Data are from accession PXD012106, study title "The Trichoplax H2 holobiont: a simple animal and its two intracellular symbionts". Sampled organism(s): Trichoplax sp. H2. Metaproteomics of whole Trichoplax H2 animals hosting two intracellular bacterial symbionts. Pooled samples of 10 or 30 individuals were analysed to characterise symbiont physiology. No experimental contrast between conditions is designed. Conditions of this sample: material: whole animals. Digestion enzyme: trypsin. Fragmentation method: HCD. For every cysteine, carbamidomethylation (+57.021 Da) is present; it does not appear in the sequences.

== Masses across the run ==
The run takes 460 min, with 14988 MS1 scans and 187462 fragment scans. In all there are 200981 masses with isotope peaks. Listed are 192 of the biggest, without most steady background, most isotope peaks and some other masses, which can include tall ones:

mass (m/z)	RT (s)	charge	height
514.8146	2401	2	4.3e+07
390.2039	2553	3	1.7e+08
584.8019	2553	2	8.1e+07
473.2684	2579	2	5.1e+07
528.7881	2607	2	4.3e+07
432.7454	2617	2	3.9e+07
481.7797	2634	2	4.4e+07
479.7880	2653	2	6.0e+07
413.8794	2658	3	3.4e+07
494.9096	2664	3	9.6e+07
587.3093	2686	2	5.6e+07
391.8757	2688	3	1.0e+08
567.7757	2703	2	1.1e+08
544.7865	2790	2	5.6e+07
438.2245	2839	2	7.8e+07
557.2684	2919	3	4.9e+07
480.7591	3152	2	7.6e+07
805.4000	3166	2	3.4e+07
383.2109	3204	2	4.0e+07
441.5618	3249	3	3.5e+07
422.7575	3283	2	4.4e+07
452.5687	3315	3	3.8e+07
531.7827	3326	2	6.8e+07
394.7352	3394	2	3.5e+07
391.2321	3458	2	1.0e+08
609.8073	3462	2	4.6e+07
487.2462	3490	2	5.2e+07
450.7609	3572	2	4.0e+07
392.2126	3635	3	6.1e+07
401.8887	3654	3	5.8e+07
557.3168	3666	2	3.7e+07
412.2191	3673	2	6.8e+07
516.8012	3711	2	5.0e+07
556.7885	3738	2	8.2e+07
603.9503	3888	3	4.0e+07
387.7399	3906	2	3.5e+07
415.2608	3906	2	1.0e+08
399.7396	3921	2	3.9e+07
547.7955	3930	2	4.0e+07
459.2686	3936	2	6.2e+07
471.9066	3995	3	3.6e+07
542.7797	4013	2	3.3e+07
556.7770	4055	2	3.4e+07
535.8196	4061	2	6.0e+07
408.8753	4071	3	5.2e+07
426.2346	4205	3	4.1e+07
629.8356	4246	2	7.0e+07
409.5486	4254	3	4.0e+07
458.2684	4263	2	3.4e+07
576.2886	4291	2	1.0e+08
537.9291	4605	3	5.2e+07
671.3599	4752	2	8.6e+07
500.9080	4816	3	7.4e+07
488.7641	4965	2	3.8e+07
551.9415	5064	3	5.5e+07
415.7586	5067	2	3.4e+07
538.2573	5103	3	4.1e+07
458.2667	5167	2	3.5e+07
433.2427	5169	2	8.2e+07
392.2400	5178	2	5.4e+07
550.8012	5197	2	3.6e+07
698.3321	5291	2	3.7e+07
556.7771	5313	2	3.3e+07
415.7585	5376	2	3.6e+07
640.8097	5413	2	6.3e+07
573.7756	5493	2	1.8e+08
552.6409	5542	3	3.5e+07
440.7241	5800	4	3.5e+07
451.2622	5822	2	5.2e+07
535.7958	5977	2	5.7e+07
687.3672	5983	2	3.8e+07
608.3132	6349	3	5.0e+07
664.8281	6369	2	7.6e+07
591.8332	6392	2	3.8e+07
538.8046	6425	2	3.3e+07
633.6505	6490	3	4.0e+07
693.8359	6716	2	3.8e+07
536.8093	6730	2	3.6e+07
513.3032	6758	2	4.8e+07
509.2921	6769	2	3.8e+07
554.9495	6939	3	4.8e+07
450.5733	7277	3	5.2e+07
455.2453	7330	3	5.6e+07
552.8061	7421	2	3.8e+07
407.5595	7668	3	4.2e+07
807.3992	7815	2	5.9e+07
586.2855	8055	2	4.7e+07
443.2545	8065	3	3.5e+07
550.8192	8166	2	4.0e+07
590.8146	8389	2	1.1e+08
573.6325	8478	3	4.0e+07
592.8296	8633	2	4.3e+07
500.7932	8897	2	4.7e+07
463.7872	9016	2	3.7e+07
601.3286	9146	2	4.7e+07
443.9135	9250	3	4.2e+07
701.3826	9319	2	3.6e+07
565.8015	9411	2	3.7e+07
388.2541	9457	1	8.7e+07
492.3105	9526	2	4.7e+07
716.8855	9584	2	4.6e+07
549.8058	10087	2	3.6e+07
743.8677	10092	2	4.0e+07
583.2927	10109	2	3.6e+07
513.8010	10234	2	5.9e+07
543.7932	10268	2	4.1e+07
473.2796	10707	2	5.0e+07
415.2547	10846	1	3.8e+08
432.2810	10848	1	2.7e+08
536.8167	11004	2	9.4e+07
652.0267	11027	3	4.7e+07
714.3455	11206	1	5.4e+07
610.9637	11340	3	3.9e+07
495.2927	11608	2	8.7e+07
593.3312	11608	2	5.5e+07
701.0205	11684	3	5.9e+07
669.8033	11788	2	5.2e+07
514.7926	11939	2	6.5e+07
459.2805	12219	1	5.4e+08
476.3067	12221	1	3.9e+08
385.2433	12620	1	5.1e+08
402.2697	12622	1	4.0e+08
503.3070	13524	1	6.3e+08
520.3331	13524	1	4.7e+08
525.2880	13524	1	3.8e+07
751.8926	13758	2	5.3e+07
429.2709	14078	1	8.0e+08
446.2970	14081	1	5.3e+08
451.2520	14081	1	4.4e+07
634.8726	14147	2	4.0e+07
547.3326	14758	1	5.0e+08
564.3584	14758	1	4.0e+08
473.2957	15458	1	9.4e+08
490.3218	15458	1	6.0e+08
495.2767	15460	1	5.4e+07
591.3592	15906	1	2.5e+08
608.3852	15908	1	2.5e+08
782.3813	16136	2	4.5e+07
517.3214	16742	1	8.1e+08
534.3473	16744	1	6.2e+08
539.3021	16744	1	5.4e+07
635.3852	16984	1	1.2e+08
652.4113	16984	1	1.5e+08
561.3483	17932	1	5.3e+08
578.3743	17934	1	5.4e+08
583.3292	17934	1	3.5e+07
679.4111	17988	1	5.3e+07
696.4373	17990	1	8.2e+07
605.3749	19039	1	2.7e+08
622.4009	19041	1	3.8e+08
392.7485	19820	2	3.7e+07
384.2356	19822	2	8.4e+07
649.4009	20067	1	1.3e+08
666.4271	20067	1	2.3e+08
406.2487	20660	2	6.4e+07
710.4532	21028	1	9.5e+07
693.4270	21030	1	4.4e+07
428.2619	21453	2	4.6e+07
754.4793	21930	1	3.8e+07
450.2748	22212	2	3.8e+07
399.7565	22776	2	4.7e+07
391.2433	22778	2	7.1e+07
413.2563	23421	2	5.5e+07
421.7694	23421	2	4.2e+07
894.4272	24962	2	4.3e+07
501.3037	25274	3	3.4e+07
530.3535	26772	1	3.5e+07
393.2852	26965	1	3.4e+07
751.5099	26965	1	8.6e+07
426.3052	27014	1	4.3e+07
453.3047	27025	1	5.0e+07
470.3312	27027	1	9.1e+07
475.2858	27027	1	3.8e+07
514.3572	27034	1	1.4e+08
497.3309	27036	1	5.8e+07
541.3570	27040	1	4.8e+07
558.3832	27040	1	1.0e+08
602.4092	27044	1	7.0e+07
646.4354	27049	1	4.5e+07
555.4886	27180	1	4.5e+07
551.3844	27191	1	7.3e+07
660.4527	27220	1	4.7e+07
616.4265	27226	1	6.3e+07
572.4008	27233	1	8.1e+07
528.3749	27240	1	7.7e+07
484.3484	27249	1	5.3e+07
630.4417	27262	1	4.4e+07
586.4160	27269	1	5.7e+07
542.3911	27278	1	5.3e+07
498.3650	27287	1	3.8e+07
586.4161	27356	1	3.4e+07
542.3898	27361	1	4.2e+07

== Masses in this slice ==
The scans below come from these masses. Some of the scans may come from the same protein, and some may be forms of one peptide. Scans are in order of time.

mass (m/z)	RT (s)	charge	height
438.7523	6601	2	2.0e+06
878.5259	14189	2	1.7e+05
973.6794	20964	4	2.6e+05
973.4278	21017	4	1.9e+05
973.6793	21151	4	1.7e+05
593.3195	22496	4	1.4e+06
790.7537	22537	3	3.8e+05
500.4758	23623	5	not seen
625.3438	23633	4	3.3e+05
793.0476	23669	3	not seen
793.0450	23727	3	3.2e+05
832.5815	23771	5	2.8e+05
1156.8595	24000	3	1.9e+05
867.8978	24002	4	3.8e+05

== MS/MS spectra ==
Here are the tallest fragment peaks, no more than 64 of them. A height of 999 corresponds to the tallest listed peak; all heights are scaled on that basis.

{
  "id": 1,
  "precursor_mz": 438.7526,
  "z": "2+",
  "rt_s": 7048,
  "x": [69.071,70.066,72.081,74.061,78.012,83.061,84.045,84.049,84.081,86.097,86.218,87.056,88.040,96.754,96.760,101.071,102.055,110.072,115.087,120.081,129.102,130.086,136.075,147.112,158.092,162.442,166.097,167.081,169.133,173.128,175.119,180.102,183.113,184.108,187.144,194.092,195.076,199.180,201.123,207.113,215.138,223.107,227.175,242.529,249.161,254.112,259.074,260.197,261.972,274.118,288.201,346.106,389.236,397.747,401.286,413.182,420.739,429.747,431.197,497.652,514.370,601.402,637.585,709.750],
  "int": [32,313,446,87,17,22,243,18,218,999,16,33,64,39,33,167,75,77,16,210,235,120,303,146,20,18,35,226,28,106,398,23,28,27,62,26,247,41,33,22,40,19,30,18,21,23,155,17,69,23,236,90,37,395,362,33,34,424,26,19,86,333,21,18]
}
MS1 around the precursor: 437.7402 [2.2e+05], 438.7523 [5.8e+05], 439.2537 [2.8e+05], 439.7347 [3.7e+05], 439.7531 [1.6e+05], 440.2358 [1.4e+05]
Proposed peptide: not identified

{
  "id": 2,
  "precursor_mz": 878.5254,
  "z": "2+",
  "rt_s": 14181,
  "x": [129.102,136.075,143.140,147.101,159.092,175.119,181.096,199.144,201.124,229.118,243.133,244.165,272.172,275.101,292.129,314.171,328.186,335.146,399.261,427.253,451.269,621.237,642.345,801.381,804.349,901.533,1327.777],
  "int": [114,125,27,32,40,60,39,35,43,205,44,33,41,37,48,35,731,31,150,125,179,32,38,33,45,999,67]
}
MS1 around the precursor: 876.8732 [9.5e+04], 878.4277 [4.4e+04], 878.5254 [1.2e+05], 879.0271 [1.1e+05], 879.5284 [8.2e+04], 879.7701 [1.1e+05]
Proposed peptide: no peptide assigned

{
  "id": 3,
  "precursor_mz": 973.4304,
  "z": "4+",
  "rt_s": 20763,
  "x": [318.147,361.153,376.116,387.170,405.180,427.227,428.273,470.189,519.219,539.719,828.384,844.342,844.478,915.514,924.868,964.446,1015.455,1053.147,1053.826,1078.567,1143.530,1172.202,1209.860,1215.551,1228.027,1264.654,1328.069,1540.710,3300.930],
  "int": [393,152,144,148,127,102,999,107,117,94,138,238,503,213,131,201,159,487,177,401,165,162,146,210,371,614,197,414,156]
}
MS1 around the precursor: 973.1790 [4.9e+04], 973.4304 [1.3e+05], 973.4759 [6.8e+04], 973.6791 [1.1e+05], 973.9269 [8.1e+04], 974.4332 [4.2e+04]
Proposed peptide: DMESGDVIFEIAKPDNAEEIPQETNNDDDDDPRR via the M+1 peak
Chance of being right: 0.20
Close rivals: DMESGDVIFEIAKPDNAEEIPQETNN[Deamidated]DDDDDPRR (confidence 0.15); DMESGDVIFEIAKPDNAEEIPQETN[Deamidated]NDDDDDPRR (confidence 0.15); none of these (confidence 0.50)
Source protein: GMP phosphodiesterase delta subunit domain-containing protein (TRIADDRAFT_27980, B3S1X7, Trichoplax adhaerens), if the peptide is right
Assigned peaks under the best match: 428.273 (y3); 1228.027 (y21^2); 1172.202 (y31^3); 376.116 (b3)

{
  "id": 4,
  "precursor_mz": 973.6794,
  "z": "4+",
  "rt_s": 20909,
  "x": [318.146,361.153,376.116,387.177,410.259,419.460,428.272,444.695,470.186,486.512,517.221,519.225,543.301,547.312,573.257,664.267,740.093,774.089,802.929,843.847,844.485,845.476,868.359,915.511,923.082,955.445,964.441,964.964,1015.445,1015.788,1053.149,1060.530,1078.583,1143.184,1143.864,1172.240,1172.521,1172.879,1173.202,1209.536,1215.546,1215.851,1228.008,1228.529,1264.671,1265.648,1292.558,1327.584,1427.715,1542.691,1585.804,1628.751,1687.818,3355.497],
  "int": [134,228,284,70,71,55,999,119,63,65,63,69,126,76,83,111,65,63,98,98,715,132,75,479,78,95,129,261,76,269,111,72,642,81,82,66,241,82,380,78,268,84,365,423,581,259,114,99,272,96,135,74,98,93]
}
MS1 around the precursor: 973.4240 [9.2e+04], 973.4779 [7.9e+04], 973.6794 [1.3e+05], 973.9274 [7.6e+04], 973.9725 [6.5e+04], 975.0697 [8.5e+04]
Proposed peptide: DMESGDVIFEIAKPDNAEEIPQETNNDDDDDPRR via the M+2 peak
Chance of being right: 0.90
Source protein: GMP phosphodiesterase delta subunit domain-containing protein (TRIADDRAFT_27980, B3S1X7, Trichoplax adhaerens)
Assigned peaks: 428.272 (y3); 543.301 (y4); 387.177 (y6^2); 444.695 (y7^2); 843.847 (y14^2); 1228.008 (y21^2); 1327.584 (y23^2); 923.082 (y24^3); 1143.184 (y30^3); 376.116 (b3); 410.259 (y3-H2O)

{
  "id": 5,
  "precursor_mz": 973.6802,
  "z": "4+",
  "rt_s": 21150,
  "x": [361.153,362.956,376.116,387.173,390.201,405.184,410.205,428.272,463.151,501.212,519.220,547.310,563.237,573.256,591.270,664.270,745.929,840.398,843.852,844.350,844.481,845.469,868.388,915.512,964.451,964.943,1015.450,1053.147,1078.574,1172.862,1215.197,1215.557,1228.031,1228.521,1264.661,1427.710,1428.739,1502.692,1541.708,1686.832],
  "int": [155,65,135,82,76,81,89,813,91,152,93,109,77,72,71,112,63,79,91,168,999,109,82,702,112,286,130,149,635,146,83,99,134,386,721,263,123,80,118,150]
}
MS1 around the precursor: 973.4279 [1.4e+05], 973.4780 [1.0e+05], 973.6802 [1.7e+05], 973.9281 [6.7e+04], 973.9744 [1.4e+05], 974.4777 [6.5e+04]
Proposed peptide: DMESGDVIFEIAKPDNAEEIPQETNNDDDDDPRR via the M+2 peak
Chance of being right: 0.45
Close rivals: DMESGDVIFEIAKPDN[Deamidated]AEEIPQETNNDDDDDPRR via the M+1 peak (confidence 0.05); none of these (confidence 0.50)
Source protein: GMP phosphodiesterase delta subunit domain-containing protein (TRIADDRAFT_27980, B3S1X7, Trichoplax adhaerens), if the peptide is right
Assigned peaks under the best match: 428.272 (y3); 387.173 (y6^2); 843.852 (y14^2); 1228.031 (y21^2); 1215.197 (y32^3); 376.116 (b3); 463.151 (b4); 844.350 (y14^2 M+1)

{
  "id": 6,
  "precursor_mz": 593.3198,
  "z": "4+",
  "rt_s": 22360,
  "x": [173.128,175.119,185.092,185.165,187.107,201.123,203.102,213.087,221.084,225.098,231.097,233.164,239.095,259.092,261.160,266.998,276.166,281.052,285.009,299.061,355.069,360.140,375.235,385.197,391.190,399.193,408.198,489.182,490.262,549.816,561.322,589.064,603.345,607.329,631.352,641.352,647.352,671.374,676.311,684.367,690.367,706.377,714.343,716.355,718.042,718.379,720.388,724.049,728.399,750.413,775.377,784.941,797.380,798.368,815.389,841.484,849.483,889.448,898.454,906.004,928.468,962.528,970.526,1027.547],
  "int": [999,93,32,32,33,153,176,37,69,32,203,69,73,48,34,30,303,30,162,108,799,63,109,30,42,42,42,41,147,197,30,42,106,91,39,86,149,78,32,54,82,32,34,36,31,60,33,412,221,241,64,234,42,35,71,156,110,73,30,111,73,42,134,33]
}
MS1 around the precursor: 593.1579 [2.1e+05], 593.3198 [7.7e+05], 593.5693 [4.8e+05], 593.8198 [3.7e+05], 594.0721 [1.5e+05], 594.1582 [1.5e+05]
Proposed peptide: SITEEELLNKDIIRPEDVTR
Chance of being right: 0.99
Source protein: GMP phosphodiesterase delta subunit domain-containing protein (TRIADDRAFT_27980, B3S1X7, Trichoplax adhaerens)
Assigned peaks: 175.119 (y1); 276.166 (y2); 375.235 (y3); 490.262 (y4); 716.355 (y6); 549.816 (y9^2); 607.329 (y10^2); 671.374 (y11^2); 728.399 (y12^2); 784.941 (y13^2); 841.484 (y14^2); 561.322 (y14^3); 906.004 (y15^2); 970.526 (y16^2); 647.352 (y16^3); 690.367 (y17^3); 724.049 (y18^3); 201.123 (b2); 173.128 (a2); 589.064 (precursor-NH3^4); 203.102 (int. TE-CO); 213.087 (int. TE-H2O); 231.097 (int. TE); 259.092 (int. EE); 360.140 (int. TEE); 489.182 (int. TEEE)

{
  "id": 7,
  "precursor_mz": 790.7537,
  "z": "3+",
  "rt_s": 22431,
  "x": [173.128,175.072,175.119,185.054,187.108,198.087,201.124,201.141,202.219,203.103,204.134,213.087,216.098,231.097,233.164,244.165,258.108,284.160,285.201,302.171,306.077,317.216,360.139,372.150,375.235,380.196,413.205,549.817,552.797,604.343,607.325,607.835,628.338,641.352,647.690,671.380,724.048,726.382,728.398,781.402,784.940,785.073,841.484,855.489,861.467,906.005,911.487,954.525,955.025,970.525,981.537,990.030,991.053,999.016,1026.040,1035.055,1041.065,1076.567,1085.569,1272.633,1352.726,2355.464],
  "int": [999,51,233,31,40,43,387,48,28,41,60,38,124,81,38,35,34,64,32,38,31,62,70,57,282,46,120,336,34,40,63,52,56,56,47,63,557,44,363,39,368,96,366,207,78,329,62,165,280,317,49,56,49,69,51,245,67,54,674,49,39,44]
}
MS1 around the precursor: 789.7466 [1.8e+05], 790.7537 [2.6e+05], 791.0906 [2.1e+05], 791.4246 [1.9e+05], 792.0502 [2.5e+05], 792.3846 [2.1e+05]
Same neutral mass as scan 6, in a different charge state. The peaks in common include scan 6's y10^2, y11^2, y12^2, y13^2, y14^2, y15^2, y16^2 and y18^3.
Proposed peptide: SITEEELLNKDIIRPEDVTR
Chance of being right: 0.99
Source protein: GMP phosphodiesterase delta subunit domain-containing protein (TRIADDRAFT_27980, B3S1X7, Trichoplax adhaerens)
Assigned peaks: 175.119 (y1); 375.235 (y3); 549.817 (y9^2); 607.325 (y10^2); 671.380 (y11^2); 728.398 (y12^2); 784.940 (y13^2); 841.484 (y14^2); 906.005 (y15^2); 970.525 (y16^2); 1035.055 (y17^2); 1085.569 (y18^2); 724.048 (y18^3); 201.124 (b2); 302.171 (b3); 1272.633 (b11); 1026.040 (y17-H2O^2); 1076.567 (y18-H2O^2); 284.160 (b3-H2O); 413.205 (b4-H2O); 173.128 (a2); 785.073 (precursor-NH3^3); 203.103 (int. TE-CO); 213.087 (int. TE-H2O); 231.097 (int. TE); 360.139 (int. TEE)

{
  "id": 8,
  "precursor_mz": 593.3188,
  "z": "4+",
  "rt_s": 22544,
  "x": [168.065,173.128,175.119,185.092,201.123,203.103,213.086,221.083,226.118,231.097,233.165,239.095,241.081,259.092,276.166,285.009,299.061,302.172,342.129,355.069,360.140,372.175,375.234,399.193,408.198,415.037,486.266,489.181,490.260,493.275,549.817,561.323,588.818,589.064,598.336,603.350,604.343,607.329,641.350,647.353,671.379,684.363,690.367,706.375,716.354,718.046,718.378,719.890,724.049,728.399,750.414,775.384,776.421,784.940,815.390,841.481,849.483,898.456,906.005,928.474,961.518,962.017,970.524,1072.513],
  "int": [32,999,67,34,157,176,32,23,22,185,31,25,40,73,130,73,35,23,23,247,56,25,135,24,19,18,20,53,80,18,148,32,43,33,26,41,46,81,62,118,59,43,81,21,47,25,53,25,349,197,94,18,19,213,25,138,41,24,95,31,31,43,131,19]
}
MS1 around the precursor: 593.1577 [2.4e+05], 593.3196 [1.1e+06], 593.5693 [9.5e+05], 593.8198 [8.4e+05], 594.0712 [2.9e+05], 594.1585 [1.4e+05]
Same precursor as scan 6, but 3 min later. The peaks in common include that scan's y13^2, y14^2, y14^3, y15^2, y16^2, y16^3, y17^3 and y18^3.
Proposed peptide: SITEEELLNKDIIRPEDVTR
Chance of being right: 0.99
Source protein: GMP phosphodiesterase delta subunit domain-containing protein (TRIADDRAFT_27980, B3S1X7, Trichoplax adhaerens)
Assigned peaks: 175.119 (y1); 276.166 (y2); 375.234 (y3); 490.260 (y4); 716.354 (y6); 493.275 (y8^2); 549.817 (y9^2); 607.329 (y10^2); 671.379 (y11^2); 728.399 (y12^2); 784.940 (y13^2); 841.481 (y14^2); 561.323 (y14^3); 906.005 (y15^2); 604.343 (y15^3); 970.524 (y16^2); 647.353 (y16^3); 690.367 (y17^3); 724.049 (y18^3); 201.123 (b2); 302.172 (b3); 719.890 (y12-NH3^2); 776.421 (y13-NH3^2); 961.518 (y16-H2O^2); 962.017 (y16-NH3^2); 173.128 (a2); 588.818 (precursor-H2O^4); 589.064 (precursor-NH3^4); 203.103 (int. TE-CO); 213.086 (int. TE-H2O); 231.097 (int. TE); 241.081 (int. EE-H2O); 259.092 (int. EE); 342.129 (int. PED); 360.140 (int. TEE); 372.175 (int. EEL); 489.181 (int. TEEE)

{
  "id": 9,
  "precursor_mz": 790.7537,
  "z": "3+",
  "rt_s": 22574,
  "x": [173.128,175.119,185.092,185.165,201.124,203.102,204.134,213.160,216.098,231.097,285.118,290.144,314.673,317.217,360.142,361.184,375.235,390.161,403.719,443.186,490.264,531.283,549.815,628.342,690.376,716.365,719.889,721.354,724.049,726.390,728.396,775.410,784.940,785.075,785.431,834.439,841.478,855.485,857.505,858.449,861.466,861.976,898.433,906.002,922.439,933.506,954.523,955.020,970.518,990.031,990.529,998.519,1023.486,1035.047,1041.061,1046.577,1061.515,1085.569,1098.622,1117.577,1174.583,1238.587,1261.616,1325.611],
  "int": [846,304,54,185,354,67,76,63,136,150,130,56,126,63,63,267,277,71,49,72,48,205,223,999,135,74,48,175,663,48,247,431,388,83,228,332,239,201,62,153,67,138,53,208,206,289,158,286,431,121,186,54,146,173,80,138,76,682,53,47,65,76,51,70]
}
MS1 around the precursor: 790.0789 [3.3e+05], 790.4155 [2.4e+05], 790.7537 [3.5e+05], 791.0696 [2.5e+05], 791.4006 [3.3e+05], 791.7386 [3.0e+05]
Same precursor as scan 7, but 2 min later. Recurring here: that scan's y12^2, y13^2, y14^2, y15^2, y16^2, y17^2, y18^2 and y18^3.
Proposed peptide: SITEEELLNKDIIRPEDVTR
Chance of being right: 0.99
Source protein: GMP phosphodiesterase delta subunit domain-containing protein (TRIADDRAFT_27980, B3S1X7, Trichoplax adhaerens)
Assigned peaks: 175.119 (y1); 375.235 (y3); 490.264 (y4); 716.365 (y6); 1098.622 (y9); 549.815 (y9^2); 728.396 (y12^2); 784.940 (y13^2); 841.478 (y14^2); 906.002 (y15^2); 970.518 (y16^2); 1035.047 (y17^2); 1085.569 (y18^2); 724.049 (y18^3); 201.124 (b2); 998.519 (b17^2); 719.889 (y12-NH3^2); 173.128 (a2); 785.075 (precursor-NH3^3); 360.142 (int. TEE)
Probable second peptide in the scan: KDLYSNIVLSGGTTM[Oxidation]FPGIADR/3 at m/z 791.07, with 290.144 (y2); 361.184 (y3); 628.342 (y6); 721.354 (b6); 775.410 (y7); 834.439 (b7); 922.439 (y8); 933.506 (b8); 1023.486 (y9); 1238.587 (y12); 1325.611 (y13)

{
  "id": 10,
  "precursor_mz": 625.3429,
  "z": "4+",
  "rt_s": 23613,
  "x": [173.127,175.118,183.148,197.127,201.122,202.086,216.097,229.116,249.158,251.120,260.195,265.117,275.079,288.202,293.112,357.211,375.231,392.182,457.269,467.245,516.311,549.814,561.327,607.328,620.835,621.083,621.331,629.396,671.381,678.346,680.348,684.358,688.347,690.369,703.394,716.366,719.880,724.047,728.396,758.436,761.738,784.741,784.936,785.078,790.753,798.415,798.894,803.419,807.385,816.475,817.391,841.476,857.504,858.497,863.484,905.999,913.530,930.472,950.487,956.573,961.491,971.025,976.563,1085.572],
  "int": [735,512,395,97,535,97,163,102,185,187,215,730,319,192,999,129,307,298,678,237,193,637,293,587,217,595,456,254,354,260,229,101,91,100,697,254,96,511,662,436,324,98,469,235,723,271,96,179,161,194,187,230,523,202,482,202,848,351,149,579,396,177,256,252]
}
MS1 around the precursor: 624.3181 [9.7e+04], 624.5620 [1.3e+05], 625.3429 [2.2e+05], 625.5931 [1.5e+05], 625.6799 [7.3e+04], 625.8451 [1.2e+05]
Compared with scan 6, the neutral mass is about 128.09 Da heavier. Shared peaks include scan 6's y11^2, y12^2, y13^2, y14^2, y14^3, y15^2, y17^3 and y18^3.
Proposed peptide: KSITEEELLNKDIIRPEDVTR
Chance of being right: 0.99
Source protein: GMP phosphodiesterase delta subunit domain-containing protein (TRIADDRAFT_27980, B3S1X7, Trichoplax adhaerens)
Assigned peaks: 175.118 (y1); 375.231 (y3); 716.366 (y6); 549.814 (y9^2); 607.328 (y10^2); 671.381 (y11^2); 728.396 (y12^2); 784.936 (y13^2); 841.476 (y14^2); 561.327 (y14^3); 905.999 (y15^2); 690.369 (y17^3); 1085.572 (y18^2); 724.047 (y18^3); 761.738 (y19^3); 790.753 (y20^3); 688.347 (b6); 817.391 (b7); 930.472 (b8); 719.880 (y12-NH3^2); 620.835 (precursor-H2O^4); 621.083 (precursor-NH3^4); 357.211 (int. KDI); 621.331 (precursor-NH3^4 M+1)

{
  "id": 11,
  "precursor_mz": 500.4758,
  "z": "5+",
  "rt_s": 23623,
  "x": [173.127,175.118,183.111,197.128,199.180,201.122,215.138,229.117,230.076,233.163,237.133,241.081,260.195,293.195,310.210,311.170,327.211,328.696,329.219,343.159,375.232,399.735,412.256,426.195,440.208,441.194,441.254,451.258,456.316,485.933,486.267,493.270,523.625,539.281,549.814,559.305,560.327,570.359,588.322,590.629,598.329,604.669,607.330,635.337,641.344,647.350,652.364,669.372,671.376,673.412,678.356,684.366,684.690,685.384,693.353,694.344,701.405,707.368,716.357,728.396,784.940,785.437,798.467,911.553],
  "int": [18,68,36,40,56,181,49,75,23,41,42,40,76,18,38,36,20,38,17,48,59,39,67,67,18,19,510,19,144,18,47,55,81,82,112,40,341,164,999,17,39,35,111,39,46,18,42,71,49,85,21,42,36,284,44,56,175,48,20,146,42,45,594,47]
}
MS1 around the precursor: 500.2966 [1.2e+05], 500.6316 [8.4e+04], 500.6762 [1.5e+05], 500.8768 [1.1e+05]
The same neutral mass as scan 10, at another charge and at about the same time. The peaks in common include that scan's y1, y3, y6, y9^2, y10^2, y11^2, y12^2 and y13^2.
Proposed peptide: KSITEEELLNKDIIRPEDVTR
Chance of being right: 0.99
Source protein: GMP phosphodiesterase delta subunit domain-containing protein (TRIADDRAFT_27980, B3S1X7, Trichoplax adhaerens)
Assigned peaks: 175.118 (y1); 375.232 (y3); 716.357 (y6); 493.270 (y8^2); 549.814 (y9^2); 607.330 (y10^2); 671.376 (y11^2); 728.396 (y12^2); 485.933 (y12^3); 784.940 (y13^2); 523.625 (y13^3); 647.350 (y16^3); 329.219 (b3); 559.305 (b5); 598.329 (y10-H2O^2); 412.256 (b4-H2O); 785.437 (y13^2 M+1)
Probable second peptide in the scan: RAVNFILDNPVIK/3 at m/z 500.30, with 260.195 (y2); 327.211 (b3); 441.254 (b4); 456.316 (y4); 570.359 (y5); 588.322 (b5); 685.384 (y6); 701.405 (b6); 798.467 (y7); 911.553 (y8)

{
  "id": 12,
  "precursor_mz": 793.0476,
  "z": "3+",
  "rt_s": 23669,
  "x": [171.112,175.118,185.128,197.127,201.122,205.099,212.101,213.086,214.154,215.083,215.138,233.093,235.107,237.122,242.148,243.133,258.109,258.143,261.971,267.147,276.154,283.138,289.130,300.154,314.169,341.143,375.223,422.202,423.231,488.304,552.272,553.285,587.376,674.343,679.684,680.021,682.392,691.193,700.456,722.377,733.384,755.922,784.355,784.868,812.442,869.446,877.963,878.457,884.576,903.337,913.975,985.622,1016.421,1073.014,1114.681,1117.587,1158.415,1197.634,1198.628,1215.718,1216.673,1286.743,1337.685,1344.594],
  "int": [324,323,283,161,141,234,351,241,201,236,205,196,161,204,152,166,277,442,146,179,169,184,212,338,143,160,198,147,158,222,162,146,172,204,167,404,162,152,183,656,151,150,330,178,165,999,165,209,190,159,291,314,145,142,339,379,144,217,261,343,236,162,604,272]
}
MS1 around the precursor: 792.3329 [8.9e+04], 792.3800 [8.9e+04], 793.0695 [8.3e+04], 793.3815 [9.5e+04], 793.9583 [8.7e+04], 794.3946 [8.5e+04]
Proposed peptide: MTENYLCKPSANVFGIEFTR
Chance of being right: 0.90
Source protein: GMP phosphodiesterase delta subunit domain-containing protein (TRIADDRAFT_27980, B3S1X7, Trichoplax adhaerens)
Assigned peaks: 175.118 (y1); 423.231 (y3); 552.272 (y4); 722.377 (y6); 869.446 (y7); 1337.685 (y12); 733.384 (y13^2); 1073.014 (y18^2); 233.093 (b2); 215.083 (b2-H2O); 205.099 (a2)
Probable second peptide in the scan: IGEATETALLVLVEK/2 at m/z 793.46, with 171.112 (b2); 276.154 (y2); 300.154 (b3); 375.223 (y3); 488.304 (y4); 587.376 (y5); 700.456 (y6); 884.576 (y8); 985.622 (y9); 1286.743 (y12)

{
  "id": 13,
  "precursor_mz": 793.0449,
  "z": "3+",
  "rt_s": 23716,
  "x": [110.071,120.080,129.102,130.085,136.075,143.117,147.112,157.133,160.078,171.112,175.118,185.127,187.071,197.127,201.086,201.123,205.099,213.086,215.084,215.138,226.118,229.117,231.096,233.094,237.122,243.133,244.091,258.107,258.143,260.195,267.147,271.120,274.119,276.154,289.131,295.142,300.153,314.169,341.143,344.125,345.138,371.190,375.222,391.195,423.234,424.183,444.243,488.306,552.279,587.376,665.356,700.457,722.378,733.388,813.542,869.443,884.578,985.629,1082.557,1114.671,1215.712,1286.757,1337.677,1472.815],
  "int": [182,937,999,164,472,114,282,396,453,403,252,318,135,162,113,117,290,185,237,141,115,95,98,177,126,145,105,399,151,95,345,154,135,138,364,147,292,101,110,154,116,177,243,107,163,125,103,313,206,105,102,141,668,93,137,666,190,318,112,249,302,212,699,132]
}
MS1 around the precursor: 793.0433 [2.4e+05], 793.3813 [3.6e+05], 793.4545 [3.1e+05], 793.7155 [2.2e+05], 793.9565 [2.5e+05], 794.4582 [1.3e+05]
Same precursor as scan 12. Recurring here: that scan's b2, y1, y3, y4, y6, y7, y12 and y13^2.
Proposed peptide: MTENYLCKPSANVFGIEFTR
Chance of being right: 0.99
Source protein: GMP phosphodiesterase delta subunit domain-containing protein (TRIADDRAFT_27980, B3S1X7, Trichoplax adhaerens)
Assigned peaks: 175.118 (y1); 423.234 (y3); 552.279 (y4); 665.356 (y5); 722.378 (y6); 869.443 (y7); 1082.557 (y9); 1337.677 (y12); 733.388 (y13^2); 233.094 (b2); 215.084 (b2-H2O); 344.125 (b3-H2O); 205.099 (a2); 345.138 (int. TEN); 391.195 (int. NYL); 120.080 (Imm-F); 136.075 (Imm-Y)
Probable second peptide in the scan: IGEATETALLVLVEK/2 at m/z 793.46, with 147.112 (y1); 171.112 (b2); 276.154 (y2); 300.153 (b3); 371.190 (b4); 375.222 (y3); 488.306 (y4); 587.376 (y5); 700.457 (y6); 813.542 (y7); 884.578 (y8); 985.629 (y9); 1114.671 (y10); 1215.712 (y11); 1286.757 (y12); 1472.815 (y14)

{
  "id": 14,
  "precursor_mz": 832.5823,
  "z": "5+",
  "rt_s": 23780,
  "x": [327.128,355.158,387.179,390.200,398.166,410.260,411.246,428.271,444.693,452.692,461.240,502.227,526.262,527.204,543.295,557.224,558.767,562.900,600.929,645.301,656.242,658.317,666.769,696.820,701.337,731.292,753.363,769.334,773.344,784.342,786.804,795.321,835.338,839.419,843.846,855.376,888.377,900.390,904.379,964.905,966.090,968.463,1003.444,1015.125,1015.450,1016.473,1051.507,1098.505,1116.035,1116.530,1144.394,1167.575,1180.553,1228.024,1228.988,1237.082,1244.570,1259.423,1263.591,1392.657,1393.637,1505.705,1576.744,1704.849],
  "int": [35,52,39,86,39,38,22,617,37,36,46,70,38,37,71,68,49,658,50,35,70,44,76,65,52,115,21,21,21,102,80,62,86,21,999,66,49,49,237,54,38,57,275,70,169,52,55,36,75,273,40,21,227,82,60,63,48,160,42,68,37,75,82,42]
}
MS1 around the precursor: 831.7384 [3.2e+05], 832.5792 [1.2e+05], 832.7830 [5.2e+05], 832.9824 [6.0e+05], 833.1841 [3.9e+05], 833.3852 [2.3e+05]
Proposed peptide: IRDMESGDVIFEIAKPDNAEEIPQETNNDDDDDPRR
Chance of being right: 0.99
Source protein: GMP phosphodiesterase delta subunit domain-containing protein (TRIADDRAFT_27980, B3S1X7, Trichoplax adhaerens)
Assigned peaks: 428.271 (y3); 543.295 (y4); 658.317 (y5); 773.344 (y6); 387.179 (y6^2); 888.377 (y7); 444.693 (y7^2); 666.769 (y11^2); 731.292 (y12^2); 795.321 (y13^2); 843.846 (y14^2); 562.900 (y14^3); 900.390 (y15^2); 964.905 (y16^2); 1228.024 (y21^2); 966.090 (y25^3); 1015.125 (y26^3); 645.301 (b5); 904.379 (b8); 452.692 (b8^2); 1003.444 (b9); 502.227 (b9^2); 1116.530 (b10); 558.767 (b10^2); 1263.591 (b11); 1392.657 (b12); 696.820 (b12^2); 1505.705 (b13); 753.363 (b13^2); 1576.744 (b14); 1704.849 (b15); 1051.507 (b19^2); 701.337 (b19^3); 1116.035 (b20^2); 1180.553 (b21^2); 1237.082 (b22^2); 410.260 (y3-H2O); 411.246 (y3-NH3); 526.262 (y4-NH3); 786.804 (y13-NH3^2); 835.338 (y14-NH3^2); 1098.505 (b10-H2O); 327.128 (int. PDN); 355.158 (int. PQE); 390.200 (int. IFE); 398.166 (int. PDNA); 461.240 (int. FEIA); 527.204 (int. PDNAE)

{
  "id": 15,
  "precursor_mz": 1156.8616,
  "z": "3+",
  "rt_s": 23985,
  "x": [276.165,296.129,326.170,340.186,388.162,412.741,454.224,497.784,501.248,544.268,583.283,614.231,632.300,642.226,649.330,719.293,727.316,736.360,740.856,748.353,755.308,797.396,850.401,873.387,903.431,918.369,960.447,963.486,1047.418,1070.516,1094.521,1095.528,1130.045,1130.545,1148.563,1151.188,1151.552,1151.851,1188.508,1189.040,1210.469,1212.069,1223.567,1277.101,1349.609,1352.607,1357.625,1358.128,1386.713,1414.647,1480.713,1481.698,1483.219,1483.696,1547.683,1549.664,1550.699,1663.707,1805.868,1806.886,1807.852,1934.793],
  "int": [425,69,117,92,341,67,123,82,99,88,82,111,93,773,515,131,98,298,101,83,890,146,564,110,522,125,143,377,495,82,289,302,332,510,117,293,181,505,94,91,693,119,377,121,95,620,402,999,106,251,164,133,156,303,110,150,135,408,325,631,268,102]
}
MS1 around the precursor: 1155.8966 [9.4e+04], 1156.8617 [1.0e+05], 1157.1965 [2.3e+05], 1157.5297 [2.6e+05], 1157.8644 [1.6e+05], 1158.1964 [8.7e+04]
Proposed peptide: NTCEHIYEYPELNPDLKEEMINSPFETR
Chance of being right: 0.99
Source protein: GMP phosphodiesterase delta subunit domain-containing protein (TRIADDRAFT_27980, B3S1X7, Trichoplax adhaerens)
Assigned peaks: 276.165 (y2); 649.330 (y5); 736.360 (y6); 850.401 (y7); 963.486 (y8); 1094.521 (y9); 1223.567 (y10); 1352.607 (y11); 1480.713 (y12); 740.856 (y12^2); 797.396 (y13^2); 1805.868 (y15); 903.431 (y15^2); 960.447 (y16^2); 1130.045 (y19^2); 1357.625 (y22^2); 642.226 (b5); 755.308 (b6); 918.369 (b7); 1047.418 (b8); 1210.469 (b9); 1549.664 (b12); 1663.707 (b13); 632.300 (y5-NH3); 614.231 (a5); 727.316 (a6); 1151.188 (precursor-NH3^3); 326.170 (int. PDL); 340.186 (int. PEL); 454.224 (int. PELN); 1095.528 (y9 M+1); 1130.545 (y19^2 M+1); 1358.128 (y22^2 M+1); 1806.886 (y15 M+1)

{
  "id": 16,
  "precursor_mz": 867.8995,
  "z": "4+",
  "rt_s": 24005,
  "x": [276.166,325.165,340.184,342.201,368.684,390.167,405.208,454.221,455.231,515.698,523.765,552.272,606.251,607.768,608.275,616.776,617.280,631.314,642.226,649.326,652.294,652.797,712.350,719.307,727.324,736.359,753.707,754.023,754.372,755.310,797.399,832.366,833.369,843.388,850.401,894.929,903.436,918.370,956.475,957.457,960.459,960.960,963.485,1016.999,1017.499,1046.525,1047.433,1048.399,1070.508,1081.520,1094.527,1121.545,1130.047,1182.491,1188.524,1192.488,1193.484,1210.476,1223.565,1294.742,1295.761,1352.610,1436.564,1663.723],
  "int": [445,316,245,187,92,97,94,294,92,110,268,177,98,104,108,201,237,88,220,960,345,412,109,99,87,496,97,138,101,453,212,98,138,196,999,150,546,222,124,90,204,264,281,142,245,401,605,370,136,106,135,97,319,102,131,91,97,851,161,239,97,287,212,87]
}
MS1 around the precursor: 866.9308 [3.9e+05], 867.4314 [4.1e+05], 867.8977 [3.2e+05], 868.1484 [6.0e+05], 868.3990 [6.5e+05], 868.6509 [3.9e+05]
The same neutral mass as scan 15, at another charge and at about the same time. Recurring here: scan 15's y8, y9, y10, y11, y13^2, y15^2, y16^2 and y19^2.
Proposed peptide: NTCEHIYEYPELNPDLKEEMINSPFETR
Chance of being right: 0.99
Source protein: GMP phosphodiesterase delta subunit domain-containing protein (TRIADDRAFT_27980, B3S1X7, Trichoplax adhaerens)
Assigned peaks: 276.166 (y2); 405.208 (y3); 552.272 (y4); 649.326 (y5); 325.165 (y5^2); 736.359 (y6); 368.684 (y6^2); 850.401 (y7); 963.485 (y8); 1094.527 (y9); 1223.565 (y10); 1352.610 (y11); 797.399 (y13^2); 903.436 (y15^2); 960.459 (y16^2); 1016.999 (y17^2); 1081.520 (y18^2); 1130.047 (y19^2); 753.707 (y19^3); 642.226 (b5); 755.310 (b6); 918.370 (b7); 1210.476 (b9); 1436.564 (b11); 631.314 (y5-H2O); 833.369 (y7-NH3); 894.929 (y15-NH3^2); 1121.545 (y19-NH3^2); 515.698 (b8-NH3^2); 340.184 (int. PEL); 390.167 (int. EYP); 712.350 (int. PDLKEE); 960.960 (y16^2 M+1); 1017.499 (y17^2 M+1)

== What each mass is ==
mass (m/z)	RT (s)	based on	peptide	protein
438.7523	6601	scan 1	not assigned	-
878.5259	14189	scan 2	not assigned	-
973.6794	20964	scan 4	DMESGDVIFEIAKPDNAEEIPQETNNDDDDDPRR via the M+2 peak	GMP phosphodiesterase delta subunit domain-containing protein (B3S1X7)
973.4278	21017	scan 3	DMESGDVIFEIAKPDNAEEIPQETNNDDDDDPRR via the M+1 peak (only a guess)	GMP phosphodiesterase delta subunit domain-containing protein (B3S1X7), if the peptide is right
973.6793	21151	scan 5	DMESGDVIFEIAKPDNAEEIPQETNNDDDDDPRR via the M+2 peak (only a guess)	GMP phosphodiesterase delta subunit domain-containing protein (B3S1X7), if the peptide is right
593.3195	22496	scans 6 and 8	SITEEELLNKDIIRPEDVTR	GMP phosphodiesterase delta subunit domain-containing protein (B3S1X7)
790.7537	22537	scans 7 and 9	SITEEELLNKDIIRPEDVTR	GMP phosphodiesterase delta subunit domain-containing protein (B3S1X7)
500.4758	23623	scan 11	KSITEEELLNKDIIRPEDVTR	GMP phosphodiesterase delta subunit domain-containing protein (B3S1X7)
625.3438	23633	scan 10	KSITEEELLNKDIIRPEDVTR	GMP phosphodiesterase delta subunit domain-containing protein (B3S1X7)
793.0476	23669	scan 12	MTENYLCKPSANVFGIEFTR	GMP phosphodiesterase delta subunit domain-containing protein (B3S1X7)
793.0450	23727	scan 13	MTENYLCKPSANVFGIEFTR	GMP phosphodiesterase delta subunit domain-containing protein (B3S1X7)
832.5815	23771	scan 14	IRDMESGDVIFEIAKPDNAEEIPQETNNDDDDDPRR	GMP phosphodiesterase delta subunit domain-containing protein (B3S1X7)
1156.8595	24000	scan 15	NTCEHIYEYPELNPDLKEEMINSPFETR	GMP phosphodiesterase delta subunit domain-containing protein (B3S1X7)
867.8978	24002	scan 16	NTCEHIYEYPELNPDLKEEMINSPFETR	GMP phosphodiesterase delta subunit domain-containing protein (B3S1X7)

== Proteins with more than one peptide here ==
- Scans 4, 6, 7, 8, 9, 10, 11, 12, 13, 14, 15 and 16: 6 peptides of GMP phosphodiesterase delta subunit domain-containing protein (TRIADDRAFT_27980, B3S1X7, Trichoplax adhaerens). These scans cover residues 24-44, 48-67, 70-105 and 168-195 of its 220 residues. Scans 3 and 5 may belong here too.